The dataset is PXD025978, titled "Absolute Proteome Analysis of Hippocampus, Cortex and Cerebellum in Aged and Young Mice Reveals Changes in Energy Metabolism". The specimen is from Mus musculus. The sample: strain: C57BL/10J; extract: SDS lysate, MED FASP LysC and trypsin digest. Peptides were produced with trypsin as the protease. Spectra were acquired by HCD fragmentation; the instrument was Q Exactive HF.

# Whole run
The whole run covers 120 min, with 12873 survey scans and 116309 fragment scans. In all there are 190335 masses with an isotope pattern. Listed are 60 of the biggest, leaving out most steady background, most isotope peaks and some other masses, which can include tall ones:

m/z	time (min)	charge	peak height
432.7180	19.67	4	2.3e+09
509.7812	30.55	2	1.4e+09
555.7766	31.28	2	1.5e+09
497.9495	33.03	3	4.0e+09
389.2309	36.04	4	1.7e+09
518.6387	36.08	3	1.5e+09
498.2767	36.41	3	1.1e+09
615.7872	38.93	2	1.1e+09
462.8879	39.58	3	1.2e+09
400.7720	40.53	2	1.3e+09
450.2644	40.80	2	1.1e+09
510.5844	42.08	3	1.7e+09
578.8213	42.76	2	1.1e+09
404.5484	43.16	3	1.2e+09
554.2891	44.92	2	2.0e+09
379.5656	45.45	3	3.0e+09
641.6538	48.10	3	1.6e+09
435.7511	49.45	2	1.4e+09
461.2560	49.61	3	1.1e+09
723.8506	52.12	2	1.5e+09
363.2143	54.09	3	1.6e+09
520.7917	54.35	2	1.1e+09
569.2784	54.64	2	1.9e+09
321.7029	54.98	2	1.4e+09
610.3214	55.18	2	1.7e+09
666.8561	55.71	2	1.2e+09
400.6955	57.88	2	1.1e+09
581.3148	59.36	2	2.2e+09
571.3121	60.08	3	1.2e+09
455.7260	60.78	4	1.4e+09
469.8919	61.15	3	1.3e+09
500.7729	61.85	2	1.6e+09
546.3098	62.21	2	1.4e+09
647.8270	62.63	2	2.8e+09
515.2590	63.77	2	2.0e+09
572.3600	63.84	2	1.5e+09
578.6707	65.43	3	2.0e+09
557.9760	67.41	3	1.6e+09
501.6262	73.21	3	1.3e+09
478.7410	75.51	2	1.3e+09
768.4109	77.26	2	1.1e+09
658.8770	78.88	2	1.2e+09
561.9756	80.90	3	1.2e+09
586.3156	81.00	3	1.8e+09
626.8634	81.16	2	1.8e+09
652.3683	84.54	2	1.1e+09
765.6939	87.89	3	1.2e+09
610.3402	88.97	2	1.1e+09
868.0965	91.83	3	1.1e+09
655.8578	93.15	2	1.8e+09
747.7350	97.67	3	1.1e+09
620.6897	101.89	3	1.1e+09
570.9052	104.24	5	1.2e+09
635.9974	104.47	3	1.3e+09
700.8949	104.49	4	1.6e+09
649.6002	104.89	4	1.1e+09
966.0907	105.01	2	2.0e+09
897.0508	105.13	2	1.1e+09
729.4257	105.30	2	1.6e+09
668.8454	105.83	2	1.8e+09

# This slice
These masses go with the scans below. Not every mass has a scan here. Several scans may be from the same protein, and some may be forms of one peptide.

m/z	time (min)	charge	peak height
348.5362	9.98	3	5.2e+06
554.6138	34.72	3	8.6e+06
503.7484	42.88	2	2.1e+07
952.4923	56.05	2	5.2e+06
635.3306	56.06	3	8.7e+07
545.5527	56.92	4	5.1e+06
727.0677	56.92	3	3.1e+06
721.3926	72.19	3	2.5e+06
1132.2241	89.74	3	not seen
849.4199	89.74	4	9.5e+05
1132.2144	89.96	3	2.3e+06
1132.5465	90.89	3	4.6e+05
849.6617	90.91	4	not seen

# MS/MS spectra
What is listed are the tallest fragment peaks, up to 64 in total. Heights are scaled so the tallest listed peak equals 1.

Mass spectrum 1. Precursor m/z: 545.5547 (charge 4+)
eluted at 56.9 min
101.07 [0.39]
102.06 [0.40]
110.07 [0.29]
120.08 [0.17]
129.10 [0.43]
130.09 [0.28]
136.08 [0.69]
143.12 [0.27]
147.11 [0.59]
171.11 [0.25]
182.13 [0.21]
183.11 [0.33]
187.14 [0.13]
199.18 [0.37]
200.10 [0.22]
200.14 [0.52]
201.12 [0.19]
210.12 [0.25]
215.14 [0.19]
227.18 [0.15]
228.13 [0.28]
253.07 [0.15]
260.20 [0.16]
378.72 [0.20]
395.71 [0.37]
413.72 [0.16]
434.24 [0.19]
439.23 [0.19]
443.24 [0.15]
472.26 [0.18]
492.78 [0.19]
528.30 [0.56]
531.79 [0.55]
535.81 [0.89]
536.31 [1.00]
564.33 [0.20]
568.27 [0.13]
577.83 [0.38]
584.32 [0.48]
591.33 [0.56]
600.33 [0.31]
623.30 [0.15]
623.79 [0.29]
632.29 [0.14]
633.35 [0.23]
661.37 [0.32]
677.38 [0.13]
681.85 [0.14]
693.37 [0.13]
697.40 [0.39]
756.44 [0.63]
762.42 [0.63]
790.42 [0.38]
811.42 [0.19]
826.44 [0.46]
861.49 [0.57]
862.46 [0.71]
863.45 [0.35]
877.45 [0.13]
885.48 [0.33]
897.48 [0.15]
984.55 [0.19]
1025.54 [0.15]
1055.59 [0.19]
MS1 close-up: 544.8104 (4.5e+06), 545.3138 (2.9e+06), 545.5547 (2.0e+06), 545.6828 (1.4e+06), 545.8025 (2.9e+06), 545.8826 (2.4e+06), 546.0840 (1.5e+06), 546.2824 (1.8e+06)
Fragment annotation: 101.07 a1, 102.06 immonium E, 129.10 y1-H2O, 130.09 y1-NH3, 147.11 y1, 378.72 y7^2, 413.72 b7^2, 434.24 y8-H2O^2, 443.24 y8^2, 492.78 y9^2, 528.30 y10^2, 577.83 y11^2, 584.32 b5, 633.35 y12-NH3^2, 677.38 y13^2, 697.40 b6, 756.44 y7, 826.44 b7, 885.48 y8, 897.48 b8, 984.55 y9, 1025.54 b9, 1055.59 y10
Interpretation: QRVAELEAQVAVEPVRAGEK (0.98)
From: Homer protein homolog 3 (Homer3, Q99JP6)

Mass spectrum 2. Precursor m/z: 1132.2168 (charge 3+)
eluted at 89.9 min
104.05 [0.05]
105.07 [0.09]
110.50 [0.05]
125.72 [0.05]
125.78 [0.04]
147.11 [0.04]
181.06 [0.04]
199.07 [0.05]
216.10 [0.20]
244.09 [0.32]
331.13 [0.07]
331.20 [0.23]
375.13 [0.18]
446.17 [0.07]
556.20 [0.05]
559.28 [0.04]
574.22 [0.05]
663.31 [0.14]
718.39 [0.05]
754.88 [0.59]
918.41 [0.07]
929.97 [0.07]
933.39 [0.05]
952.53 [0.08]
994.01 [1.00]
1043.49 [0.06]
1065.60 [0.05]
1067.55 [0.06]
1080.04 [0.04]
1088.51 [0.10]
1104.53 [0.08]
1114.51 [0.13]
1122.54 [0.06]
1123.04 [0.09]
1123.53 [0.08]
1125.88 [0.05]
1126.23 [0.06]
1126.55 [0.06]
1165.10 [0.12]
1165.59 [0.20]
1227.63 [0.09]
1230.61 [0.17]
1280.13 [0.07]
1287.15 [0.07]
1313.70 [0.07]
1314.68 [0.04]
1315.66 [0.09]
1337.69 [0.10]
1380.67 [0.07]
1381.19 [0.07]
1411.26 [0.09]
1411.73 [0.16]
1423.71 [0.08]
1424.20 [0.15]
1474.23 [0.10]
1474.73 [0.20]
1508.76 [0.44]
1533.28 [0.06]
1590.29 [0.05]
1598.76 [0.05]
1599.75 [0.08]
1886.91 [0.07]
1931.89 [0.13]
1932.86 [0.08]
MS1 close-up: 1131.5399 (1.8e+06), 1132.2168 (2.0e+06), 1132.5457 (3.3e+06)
Fragment annotation: 147.11 y1, 199.07 b2-NH3, 216.10 b2, 244.09 int(GGE), 331.13 b3, 556.20 b6-H2O, 559.28 y5, 574.22 b6, 754.88 y15^2, 918.41 y9, 1126.23 parent-H2O^3, 1126.55 parent-NH3^3, 1227.63 y12, 1230.61 b25-NH3^2, 1287.15 y26^2, 1337.69 y27^2, 1381.19 b28-H2O^2, 1411.73 y14, 1508.76 y15, 1590.29 y32^2, 1886.91 b19
Interpretation: SQDGGEFTSTGLALASHQVPPSPLVSTNGPGEEK (0.90)
From: Homer protein homolog 3 (Homer3, Q99JP6)

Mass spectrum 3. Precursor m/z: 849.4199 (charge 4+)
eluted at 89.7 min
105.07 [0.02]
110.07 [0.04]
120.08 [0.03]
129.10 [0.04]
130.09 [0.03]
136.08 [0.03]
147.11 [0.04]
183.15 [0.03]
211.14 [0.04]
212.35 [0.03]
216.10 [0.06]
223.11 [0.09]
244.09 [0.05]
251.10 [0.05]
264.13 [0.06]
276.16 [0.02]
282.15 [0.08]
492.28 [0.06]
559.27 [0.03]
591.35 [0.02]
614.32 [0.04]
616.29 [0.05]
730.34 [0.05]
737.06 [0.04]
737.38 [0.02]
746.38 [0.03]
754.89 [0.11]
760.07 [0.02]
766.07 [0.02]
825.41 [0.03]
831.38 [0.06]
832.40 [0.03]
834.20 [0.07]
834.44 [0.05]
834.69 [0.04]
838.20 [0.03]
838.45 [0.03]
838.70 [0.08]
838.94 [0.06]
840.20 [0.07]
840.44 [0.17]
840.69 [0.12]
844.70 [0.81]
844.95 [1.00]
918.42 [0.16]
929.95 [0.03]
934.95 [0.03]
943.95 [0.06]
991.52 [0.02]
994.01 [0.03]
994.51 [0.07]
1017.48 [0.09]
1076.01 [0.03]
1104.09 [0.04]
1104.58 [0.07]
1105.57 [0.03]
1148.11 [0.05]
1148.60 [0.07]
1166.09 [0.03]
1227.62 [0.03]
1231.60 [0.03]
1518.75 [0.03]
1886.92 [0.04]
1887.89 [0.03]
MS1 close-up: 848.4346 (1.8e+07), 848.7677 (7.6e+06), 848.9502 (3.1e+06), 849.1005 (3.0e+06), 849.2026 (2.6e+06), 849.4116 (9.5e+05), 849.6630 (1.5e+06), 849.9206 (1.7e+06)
Same neutral mass as scan 2, in a different charge state and at about the same time. Shared peaks include that scan's b2, y1, y5, y9, y12 and y15^2.
Fragment annotation: 110.07 immonium H, 120.08 immonium F, 129.10 y1-H2O, 130.09 y1-NH3, 147.11 y1, 216.10 b2, 244.09 int(GGE), 264.13 int(PPS-H2O), 276.16 y2, 282.15 int(PPS), 492.28 int(PPSPL), 559.27 y5, 591.35 int(PPSPLV), 614.32 y12^2, 616.29 y6, 730.34 y7, 754.89 y15^2, 831.38 y8, 918.42 y9, 934.95 b19-H2O^2, 943.95 b19^2, 1017.48 y10, 1076.01 b22-NH3^2, 1227.62 y12
Interpretation: SQDGGEFTSTGLALASHQVPPSPLVSTNGPGEEK (0.90)
From: Homer protein homolog 3 (Homer3, Q99JP6)

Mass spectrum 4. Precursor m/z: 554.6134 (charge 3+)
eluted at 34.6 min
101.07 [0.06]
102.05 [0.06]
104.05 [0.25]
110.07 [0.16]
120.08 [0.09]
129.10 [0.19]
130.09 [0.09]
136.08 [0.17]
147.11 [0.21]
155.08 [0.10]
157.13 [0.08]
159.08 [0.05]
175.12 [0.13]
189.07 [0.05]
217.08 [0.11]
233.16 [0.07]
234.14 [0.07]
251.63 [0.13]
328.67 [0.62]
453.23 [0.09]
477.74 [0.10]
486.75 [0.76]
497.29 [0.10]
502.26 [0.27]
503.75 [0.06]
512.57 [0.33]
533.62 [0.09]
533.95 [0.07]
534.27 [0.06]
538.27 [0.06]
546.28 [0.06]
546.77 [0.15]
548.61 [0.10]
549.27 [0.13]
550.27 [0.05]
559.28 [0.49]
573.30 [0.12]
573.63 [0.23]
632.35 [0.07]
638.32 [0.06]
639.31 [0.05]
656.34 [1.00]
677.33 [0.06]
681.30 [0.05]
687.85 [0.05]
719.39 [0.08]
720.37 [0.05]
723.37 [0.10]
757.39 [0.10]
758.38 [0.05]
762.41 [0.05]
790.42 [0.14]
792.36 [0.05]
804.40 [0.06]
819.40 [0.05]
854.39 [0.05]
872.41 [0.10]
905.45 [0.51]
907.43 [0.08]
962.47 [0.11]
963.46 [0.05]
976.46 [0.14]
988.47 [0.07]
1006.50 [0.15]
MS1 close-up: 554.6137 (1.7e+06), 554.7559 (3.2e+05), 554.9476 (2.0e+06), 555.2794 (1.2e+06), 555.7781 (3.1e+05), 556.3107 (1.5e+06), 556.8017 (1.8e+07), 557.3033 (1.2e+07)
Fragment annotation: 101.07 immonium Q, 102.05 immonium E, 120.08 immonium F, 155.08 int(PG), 159.08 int(SA), 175.12 y1, 217.08 int(DT), 233.16 a2, 251.63 y4^2, 328.67 y6^2, 453.23 b8^2, 502.26 y4, 503.75 b9^2, 548.61 parent-H2O^3, 559.28 y5, 632.35 b5, 639.31 y6-NH3, 656.34 y6, 719.39 b6, 757.39 y7, 790.42 b7, 872.41 y8, 905.45 b8, 988.47 b9-H2O, 1006.50 b9
Interpretation: LFRSQSADTPGPTER (0.99)
From: Homer protein homolog 3 (Homer3, Q99JP6)

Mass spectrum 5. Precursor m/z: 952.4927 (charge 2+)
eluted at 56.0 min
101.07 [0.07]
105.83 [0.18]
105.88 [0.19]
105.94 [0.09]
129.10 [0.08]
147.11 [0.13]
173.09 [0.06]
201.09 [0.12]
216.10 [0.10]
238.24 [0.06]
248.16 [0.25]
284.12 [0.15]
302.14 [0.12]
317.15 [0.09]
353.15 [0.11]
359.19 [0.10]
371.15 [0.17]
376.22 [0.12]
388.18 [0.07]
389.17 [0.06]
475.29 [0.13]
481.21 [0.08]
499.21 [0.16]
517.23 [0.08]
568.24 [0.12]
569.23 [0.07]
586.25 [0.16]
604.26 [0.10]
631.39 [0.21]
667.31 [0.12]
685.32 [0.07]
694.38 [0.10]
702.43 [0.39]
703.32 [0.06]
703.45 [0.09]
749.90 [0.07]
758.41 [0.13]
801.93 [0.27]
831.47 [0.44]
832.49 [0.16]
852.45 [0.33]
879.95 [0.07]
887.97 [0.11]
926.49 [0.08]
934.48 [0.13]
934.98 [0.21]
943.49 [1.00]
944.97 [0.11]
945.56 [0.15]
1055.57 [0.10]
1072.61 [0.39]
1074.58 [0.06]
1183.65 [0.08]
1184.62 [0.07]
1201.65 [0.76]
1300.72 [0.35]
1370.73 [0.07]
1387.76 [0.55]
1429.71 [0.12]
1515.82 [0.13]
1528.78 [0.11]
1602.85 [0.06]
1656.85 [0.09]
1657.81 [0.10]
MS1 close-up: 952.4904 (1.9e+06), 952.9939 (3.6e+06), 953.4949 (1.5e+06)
Fragment annotation: 101.07 immonium Q, 129.10 y1-H2O, 147.11 y1, 173.09 a2, 201.09 b2, 216.10 int(SQ), 248.16 y2, 284.12 b3-H2O, 302.14 b3, 317.15 int(TSQ), 359.19 y3-NH3, 371.15 b4-H2O, 376.22 y3, 388.18 int(ATSQ), 389.17 b4, 475.29 y4, 499.21 b5-H2O, 517.23 b5, 586.25 b6-H2O, 604.26 b6, 631.39 y5, 685.32 b7-H2O, 694.38 y12^2, 702.43 y6, 703.32 b7, 749.90 y13-NH3^2, 758.41 y13^2, 801.93 y14^2, 831.47 y7, 852.45 y15^2, 887.97 y16^2, 943.49 parent-H2O^2, 1055.57 y9-NH3, 1072.61 y9, 1183.65 y10-H2O, 1184.62 y10-NH3, 1201.65 y10, 1300.72 y11, 1370.73 y12-NH3, 1387.76 y12, 1429.71 b13, 1515.82 y13, 1528.78 b14, 1602.85 y14
Interpretation: EATSQSVEQLEARVQTK (0.99)
From: Homer protein homolog 3 (Homer3, Q99JP6)

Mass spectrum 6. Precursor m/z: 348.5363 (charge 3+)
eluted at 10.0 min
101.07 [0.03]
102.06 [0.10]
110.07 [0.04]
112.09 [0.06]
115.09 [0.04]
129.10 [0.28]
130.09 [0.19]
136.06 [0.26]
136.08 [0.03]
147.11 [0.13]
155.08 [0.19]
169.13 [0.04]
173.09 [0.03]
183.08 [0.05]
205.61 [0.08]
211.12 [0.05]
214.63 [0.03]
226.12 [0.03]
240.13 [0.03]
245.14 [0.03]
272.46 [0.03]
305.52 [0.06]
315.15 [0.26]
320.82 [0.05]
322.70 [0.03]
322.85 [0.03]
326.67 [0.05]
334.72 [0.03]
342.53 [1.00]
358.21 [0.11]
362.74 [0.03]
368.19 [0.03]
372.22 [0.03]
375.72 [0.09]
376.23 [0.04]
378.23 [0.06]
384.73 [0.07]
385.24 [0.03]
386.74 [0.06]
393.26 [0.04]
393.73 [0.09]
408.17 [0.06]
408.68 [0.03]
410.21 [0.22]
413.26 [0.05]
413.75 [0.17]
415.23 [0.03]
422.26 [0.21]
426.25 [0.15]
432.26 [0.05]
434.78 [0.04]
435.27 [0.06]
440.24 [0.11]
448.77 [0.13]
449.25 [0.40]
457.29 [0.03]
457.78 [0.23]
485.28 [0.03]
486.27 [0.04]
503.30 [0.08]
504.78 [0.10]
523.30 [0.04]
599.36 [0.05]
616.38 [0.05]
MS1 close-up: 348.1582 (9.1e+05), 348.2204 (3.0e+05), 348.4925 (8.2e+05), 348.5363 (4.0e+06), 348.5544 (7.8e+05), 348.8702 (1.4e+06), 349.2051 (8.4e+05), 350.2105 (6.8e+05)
Fragment annotation: 102.06 a1, 112.09 immonium R-NH3, 129.10 y1-H2O, 130.09 y1-NH3, 147.11 y1, 173.09 a2, 183.08 b2-H2O, 205.61 b4-H2O^2, 305.52 y8^3, 342.53 parent-H2O^3, 375.72 b7-H2O^2, 378.23 y6-NH3^2, 384.73 b7^2, 386.74 y6^2, 410.21 b4-H2O, 413.26 y7-H2O^2, 413.75 y7-NH3^2, 415.23 y3-NH3, 422.26 y7^2, 432.26 y3, 440.24 b8-H2O^2, 448.77 y8-H2O^2, 449.25 b8^2, 457.78 y8^2, 485.28 y4-H2O, 486.27 y4-NH3, 503.30 y4, 523.30 b5-H2O, 616.38 y5
Interpretation: EAARLAREK (0.99)
From: Homer protein homolog 3 (Homer3, Q99JP6)

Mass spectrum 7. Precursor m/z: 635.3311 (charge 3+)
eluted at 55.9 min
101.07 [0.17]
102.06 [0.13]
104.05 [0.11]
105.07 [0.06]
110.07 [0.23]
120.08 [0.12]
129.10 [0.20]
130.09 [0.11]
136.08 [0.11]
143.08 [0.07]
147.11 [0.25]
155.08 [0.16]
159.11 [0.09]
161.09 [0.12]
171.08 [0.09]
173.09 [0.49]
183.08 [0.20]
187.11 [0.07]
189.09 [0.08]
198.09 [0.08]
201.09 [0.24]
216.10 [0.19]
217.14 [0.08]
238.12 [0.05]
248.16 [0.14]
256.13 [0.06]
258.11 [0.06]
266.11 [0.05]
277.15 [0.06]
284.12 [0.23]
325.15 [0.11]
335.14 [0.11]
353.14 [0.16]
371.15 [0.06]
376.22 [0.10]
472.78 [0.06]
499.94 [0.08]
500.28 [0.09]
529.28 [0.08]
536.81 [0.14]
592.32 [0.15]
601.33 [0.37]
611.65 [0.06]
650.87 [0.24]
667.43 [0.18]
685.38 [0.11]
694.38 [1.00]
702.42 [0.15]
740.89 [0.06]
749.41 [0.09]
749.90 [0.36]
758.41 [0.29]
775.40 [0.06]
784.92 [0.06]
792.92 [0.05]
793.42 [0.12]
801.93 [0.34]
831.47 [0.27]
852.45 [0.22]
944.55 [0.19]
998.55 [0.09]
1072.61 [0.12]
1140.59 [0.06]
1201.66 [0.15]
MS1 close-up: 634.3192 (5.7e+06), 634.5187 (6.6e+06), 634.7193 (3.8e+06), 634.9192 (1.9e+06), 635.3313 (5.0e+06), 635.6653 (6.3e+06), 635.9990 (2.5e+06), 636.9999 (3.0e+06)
Same neutral mass as scan 5, in a different charge state and at about the same time. Shared peaks include scan 5's y6, y7, y9, y10, y12^2, y13^2, y14^2 and y15^2.
Fragment annotation: 101.07 immonium Q, 102.06 a1, 129.10 y1-H2O, 130.09 y1-NH3, 147.11 y1, 159.11 int(SV-CO), 161.09 int(TS-CO), 171.08 int(TS-H2O), 173.09 a2, 183.08 b2-H2O, 187.11 int(SV), 189.09 int(TS), 198.09 int(SQ-H2O), 201.09 b2, 216.10 int(SQ), 248.16 y2, 258.11 int(EQ), 284.12 b3-H2O, 371.15 b4-H2O, 376.22 y3, 472.78 y8^2, 536.81 y9^2, 592.32 y10-H2O^2, 601.33 y10^2, 650.87 y11^2, 685.38 y12-H2O^2, 694.38 y12^2, 702.42 y6, 749.41 y13-H2O^2, 749.90 y13-NH3^2, 758.41 y13^2, 792.92 y14-H2O^2, 793.42 y14-NH3^2, 801.93 y14^2, 831.47 y7, 852.45 y15^2, 944.55 y8, 1072.61 y9, 1201.66 y10
Interpretation: EATSQSVEQLEARVQTK (0.99)
From: Homer protein homolog 3 (Homer3, Q99JP6)

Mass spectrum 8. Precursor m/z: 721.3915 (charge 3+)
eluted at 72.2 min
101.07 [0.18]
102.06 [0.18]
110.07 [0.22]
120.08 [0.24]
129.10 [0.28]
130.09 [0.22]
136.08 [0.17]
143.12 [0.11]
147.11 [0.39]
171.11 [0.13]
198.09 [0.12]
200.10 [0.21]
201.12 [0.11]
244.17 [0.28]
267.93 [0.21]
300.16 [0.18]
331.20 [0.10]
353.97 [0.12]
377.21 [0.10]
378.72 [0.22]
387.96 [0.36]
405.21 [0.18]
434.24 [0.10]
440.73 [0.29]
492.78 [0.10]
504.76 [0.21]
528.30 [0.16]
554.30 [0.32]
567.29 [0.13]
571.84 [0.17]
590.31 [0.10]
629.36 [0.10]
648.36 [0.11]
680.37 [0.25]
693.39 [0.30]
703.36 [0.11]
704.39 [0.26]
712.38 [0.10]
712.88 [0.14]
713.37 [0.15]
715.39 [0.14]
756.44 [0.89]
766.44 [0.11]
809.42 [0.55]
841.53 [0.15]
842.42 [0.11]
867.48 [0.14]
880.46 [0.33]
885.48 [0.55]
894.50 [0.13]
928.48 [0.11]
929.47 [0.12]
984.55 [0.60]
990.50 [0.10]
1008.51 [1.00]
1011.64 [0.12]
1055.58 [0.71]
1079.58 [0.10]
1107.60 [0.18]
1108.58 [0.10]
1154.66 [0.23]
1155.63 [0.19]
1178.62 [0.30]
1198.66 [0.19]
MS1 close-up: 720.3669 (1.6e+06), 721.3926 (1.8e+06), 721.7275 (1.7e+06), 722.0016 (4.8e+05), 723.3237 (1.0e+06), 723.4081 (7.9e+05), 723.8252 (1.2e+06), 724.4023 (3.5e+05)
Compared with scan 1, the neutral mass is about 17.04 Da lighter. Recurring here: that scan's y1, y7, y7^2, y8, y9, y9^2, y10 and y10^2. Moved by the same mass, divided by the ion's charge: that scan's b5 to 567.29, b6 to 680.37, b7 to 809.42, b7^2 to 405.21, b8 to 880.46.
Fragment annotation: 101.07 immonium Q, 102.06 immonium E, 129.10 y1-H2O, 130.09 y1-NH3, 143.12 int(VA-CO), 147.11 y1, 171.11 int(VA), 200.10 int(AQ), 378.72 y7^2, 405.21 b7^2, 434.24 y8-H2O^2, 440.73 b8^2, 492.78 y9^2, 504.76 b9^2, 528.30 y10^2, 554.30 b10^2, 567.29 b5, 680.37 b6, 715.39 parent-H2O^3, 756.44 y7, 809.42 b7, 867.48 y8-H2O, 880.46 b8, 885.48 y8, 984.55 y9, 990.50 b9-H2O, 1008.51 b9, 1055.58 y10, 1154.66 y11, 1178.62 b11
Interpretation: [-17.0265]-QRVAELEAQVAVEPVRAGEK (0.99)
From: Homer protein homolog 3 (Homer3, Q99JP6)
Looks chimeric with: LADMGIAIRVASPK (2+, m/z 721.42): 244.17 y2, 300.16 b3, 331.20 y3, 841.53 y8, 1011.64 y10, 1198.66 b12

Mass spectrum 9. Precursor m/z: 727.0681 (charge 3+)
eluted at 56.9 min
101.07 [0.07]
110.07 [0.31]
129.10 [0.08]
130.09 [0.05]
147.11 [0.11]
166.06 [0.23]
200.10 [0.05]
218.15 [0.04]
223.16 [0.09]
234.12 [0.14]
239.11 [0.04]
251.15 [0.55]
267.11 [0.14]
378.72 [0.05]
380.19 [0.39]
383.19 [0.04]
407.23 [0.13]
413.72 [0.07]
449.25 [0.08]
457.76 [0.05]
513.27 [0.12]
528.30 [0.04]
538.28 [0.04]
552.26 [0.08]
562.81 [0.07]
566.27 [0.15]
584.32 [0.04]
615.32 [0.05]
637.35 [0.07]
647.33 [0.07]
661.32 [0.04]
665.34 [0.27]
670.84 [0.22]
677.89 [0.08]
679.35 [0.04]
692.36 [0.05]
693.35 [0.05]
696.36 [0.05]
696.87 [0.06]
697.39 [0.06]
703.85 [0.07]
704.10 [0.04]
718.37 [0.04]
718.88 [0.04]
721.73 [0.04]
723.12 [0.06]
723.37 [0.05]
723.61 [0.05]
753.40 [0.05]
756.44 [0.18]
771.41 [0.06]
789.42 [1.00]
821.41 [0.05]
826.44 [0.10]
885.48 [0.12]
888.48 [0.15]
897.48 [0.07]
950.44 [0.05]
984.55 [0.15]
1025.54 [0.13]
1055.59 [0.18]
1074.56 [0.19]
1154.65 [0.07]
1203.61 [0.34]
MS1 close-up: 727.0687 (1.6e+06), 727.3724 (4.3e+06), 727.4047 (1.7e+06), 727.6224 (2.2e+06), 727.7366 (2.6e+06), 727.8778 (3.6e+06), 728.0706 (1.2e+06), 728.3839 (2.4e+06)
The same neutral mass as scan 1, at another charge and at about the same time. The peaks in common include that scan's b9, y1, y7, y7^2, y8, y9, y10 and y10^2.
Fragment annotation: 101.07 a1, 129.10 y1-H2O, 130.09 y1-NH3, 147.11 y1, 378.72 y7^2, 413.72 b7^2, 449.25 b8^2, 513.27 b9^2, 528.30 y10^2, 562.81 b10^2, 584.32 b5, 756.44 y7, 826.44 b7, 885.48 y8, 888.48 b16^2, 897.48 b8, 984.55 y9, 1025.54 b9, 1055.59 y10, 1154.65 y11
Interpretation: QRVAELEAQVAVEPVRAGEK (0.99)
From: Homer protein homolog 3 (Homer3, Q99JP6)
Looks chimeric with: IHEWVPPSTPYK (2+, m/z 727.38): 251.15 b2, 380.19 b3, 407.23 y3, 566.27 b4, 665.34 b5, 692.36 y6, 789.42 y7, 1074.56 y9, 1203.61 y10

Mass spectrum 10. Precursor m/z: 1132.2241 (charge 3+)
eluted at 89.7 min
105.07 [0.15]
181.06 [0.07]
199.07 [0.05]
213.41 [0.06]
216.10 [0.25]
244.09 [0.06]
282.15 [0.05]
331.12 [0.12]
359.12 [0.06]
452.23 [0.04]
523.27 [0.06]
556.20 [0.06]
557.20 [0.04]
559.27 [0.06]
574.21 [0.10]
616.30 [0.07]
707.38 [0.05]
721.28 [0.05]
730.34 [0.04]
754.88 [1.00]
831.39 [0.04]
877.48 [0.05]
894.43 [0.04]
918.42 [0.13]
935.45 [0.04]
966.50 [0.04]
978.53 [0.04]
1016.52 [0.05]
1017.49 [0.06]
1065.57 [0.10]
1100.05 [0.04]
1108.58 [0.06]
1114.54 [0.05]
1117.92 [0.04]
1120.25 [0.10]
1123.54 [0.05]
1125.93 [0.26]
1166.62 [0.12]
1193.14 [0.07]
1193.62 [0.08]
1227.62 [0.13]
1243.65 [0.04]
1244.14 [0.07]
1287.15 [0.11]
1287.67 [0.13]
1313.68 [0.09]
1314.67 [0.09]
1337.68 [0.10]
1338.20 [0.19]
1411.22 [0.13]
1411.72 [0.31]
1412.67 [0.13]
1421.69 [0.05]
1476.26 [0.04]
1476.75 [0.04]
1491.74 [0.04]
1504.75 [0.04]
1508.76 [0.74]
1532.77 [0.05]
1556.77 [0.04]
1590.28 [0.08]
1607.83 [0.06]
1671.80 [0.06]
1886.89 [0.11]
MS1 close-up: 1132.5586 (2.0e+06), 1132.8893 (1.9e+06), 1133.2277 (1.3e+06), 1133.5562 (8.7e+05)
The same neutral mass as scan 3, at another charge and at about the same time. Recurring here: scan 3's y5, y6, y7, y8, y9, y10, y12 and y15^2.
Fragment annotation: 199.07 b2-NH3, 216.10 b2, 244.09 int(QD), 282.15 int(PPS), 331.12 b3, 359.12 int(DGGE), 452.23 int(SHQV), 556.20 b6-H2O, 559.27 y5, 574.21 b6, 616.30 y6, 721.28 b7, 730.34 y7, 754.88 y15^2, 831.39 y8, 894.43 b18^2, 918.42 y9, 935.45 b19-NH3^2, 1017.49 y10, 1193.14 y24^2, 1227.62 y12, 1243.65 y25^2, 1287.15 y26^2, 1314.67 y13, 1337.68 y27^2, 1338.20 y27^2 iso1, 1411.22 y28^2, 1411.72 y14, 1491.74 y15-NH3, 1508.76 y15, 1532.77 y31^2, 1590.28 y32^2, 1607.83 y16, 1886.89 b19
Interpretation: SQDGGEFTSTGLALASHQVPPSPLVSTNGPGEEK (0.99)
From: Homer protein homolog 3 (Homer3, Q99JP6)

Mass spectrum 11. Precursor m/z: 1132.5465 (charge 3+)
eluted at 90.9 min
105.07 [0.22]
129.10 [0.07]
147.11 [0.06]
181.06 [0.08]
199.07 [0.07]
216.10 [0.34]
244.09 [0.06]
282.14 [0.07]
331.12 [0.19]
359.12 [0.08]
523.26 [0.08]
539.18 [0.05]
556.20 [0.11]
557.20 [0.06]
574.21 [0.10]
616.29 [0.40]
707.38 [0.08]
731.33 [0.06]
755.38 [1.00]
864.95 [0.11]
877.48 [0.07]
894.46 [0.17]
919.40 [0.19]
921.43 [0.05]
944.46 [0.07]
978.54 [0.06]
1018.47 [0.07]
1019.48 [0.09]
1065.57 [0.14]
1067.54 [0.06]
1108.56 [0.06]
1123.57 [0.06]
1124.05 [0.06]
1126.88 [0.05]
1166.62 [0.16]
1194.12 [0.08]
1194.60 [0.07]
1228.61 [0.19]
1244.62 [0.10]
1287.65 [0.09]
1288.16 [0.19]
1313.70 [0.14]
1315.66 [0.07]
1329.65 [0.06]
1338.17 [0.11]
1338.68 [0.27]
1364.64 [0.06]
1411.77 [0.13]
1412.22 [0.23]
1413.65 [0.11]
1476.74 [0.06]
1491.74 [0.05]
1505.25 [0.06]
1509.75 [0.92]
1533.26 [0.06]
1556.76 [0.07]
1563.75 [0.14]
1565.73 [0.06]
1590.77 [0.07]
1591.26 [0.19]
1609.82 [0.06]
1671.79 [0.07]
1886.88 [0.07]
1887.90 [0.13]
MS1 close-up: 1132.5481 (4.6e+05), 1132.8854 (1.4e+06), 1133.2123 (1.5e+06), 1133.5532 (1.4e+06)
Compared with scan 3, the neutral mass is about 0.97 Da heavier. Shared peaks include scan 3's b2, y1 and y6. Moved by the same mass, divided by the ion's charge: that scan's y9 to 919.40, y10 to 1018.47, y12 to 1228.61, y15^2 to 755.38.
Fragment annotation: 129.10 y1-H2O, 147.11 y1, 199.07 b2-NH3, 216.10 b2, 244.09 int(QD), 282.14 int(PPS), 331.12 b3, 359.12 int(DGGE), 556.20 b6-H2O, 574.21 b6, 616.29 y6, 731.33 y7, 755.38 y15^2, 919.40 y9, 1018.47 y10, 1108.56 y22^2, 1124.05 b23-H2O^2, 1126.88 parent-NH3^3, 1228.61 y12, 1287.65 y26^2, 1288.16 y26^2 iso1, 1329.65 y27-NH3^2, 1338.17 y27^2, 1338.68 y27^2 iso1, 1364.64 b14, 1491.74 y15-H2O, 1509.75 y15, 1533.26 y31^2, 1590.77 y32^2, 1591.26 y32^2 iso1, 1886.88 b19, 1887.90 b19 iso1
Interpretation: SQDGGEFTSTGLALASHQVPPSPLVSTN[+0.9840]GPGEEK (0.90)
From: Homer protein homolog 3 (Homer3, Q99JP6)

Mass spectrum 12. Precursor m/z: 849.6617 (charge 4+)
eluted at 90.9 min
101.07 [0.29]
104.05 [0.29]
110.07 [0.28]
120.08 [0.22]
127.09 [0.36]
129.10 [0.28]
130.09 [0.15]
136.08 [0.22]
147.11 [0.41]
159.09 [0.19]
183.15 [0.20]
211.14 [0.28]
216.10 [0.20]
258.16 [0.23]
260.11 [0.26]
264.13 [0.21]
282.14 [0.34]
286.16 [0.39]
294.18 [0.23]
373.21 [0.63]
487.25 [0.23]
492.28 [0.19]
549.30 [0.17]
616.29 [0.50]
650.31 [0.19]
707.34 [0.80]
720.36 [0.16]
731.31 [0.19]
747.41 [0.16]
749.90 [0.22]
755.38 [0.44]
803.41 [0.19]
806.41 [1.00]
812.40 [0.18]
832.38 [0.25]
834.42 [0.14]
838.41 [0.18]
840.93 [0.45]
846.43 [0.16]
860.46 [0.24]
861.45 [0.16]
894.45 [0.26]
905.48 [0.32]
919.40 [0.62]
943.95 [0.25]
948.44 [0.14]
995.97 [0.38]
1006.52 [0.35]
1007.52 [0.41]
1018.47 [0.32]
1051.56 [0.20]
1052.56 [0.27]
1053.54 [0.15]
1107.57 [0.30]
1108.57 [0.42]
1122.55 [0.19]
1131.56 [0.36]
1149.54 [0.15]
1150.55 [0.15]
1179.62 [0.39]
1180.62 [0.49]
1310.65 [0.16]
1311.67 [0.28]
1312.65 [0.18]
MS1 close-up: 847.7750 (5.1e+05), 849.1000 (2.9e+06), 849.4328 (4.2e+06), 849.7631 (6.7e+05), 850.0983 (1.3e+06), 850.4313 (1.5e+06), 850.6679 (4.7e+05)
The same neutral mass as scan 11, at another charge and at about the same time. Recurring here: scan 11's b2, y1, y6, y7, y9, y10, y15^2 and y22^2.
Fragment annotation: 101.07 immonium Q, 110.07 immonium H, 120.08 immonium F, 129.10 y1-H2O, 130.09 y1-NH3, 147.11 y1, 216.10 b2, 264.13 int(PPS-H2O), 282.14 int(PPS), 294.18 int(VPP), 492.28 int(PPSPL), 616.29 y6, 731.31 y7, 755.38 y15^2, 832.38 y8, 919.40 y9, 943.95 b19^2, 1018.47 y10, 1108.57 y22^2, 1131.56 y11
Interpretation: SQDGGEFTSTGLALASHQVPPSPLVSTN[+0.9840]GPGEEK (0.90)
From: Homer protein homolog 3 (Homer3, Q99JP6)

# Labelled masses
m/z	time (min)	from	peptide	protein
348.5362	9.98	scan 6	EAARLAREK	Homer3
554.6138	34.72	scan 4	LFRSQSADTPGPTER	Homer3
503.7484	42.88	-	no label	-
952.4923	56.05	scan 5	EATSQSVEQLEARVQTK	Homer3
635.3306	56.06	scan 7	EATSQSVEQLEARVQTK	Homer3
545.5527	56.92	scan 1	QRVAELEAQVAVEPVRAGEK	Homer3
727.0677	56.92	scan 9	QRVAELEAQVAVEPVRAGEK	Homer3
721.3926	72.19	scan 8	[-17.0265]-QRVAELEAQVAVEPVRAGEK	Homer3
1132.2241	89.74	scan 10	SQDGGEFTSTGLALASHQVPPSPLVSTNGPGEEK	Homer3
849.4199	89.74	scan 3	SQDGGEFTSTGLALASHQVPPSPLVSTNGPGEEK	Homer3
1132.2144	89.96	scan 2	SQDGGEFTSTGLALASHQVPPSPLVSTNGPGEEK	Homer3
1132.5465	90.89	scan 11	SQDGGEFTSTGLALASHQVPPSPLVSTN[+0.9840]GPGEEK	Homer3
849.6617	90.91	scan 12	SQDGGEFTSTGLALASHQVPPSPLVSTN[+0.9840]GPGEEK	Homer3

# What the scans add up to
- Scans 1, 2, 3, 4, 5, 6, 7, 8, 9, 10, 11 and 12: 5 peptides of Homer protein homolog 3 (Homer3, Q99JP6). These scans cover residues 111-168 and 229-265 of its 356 residues.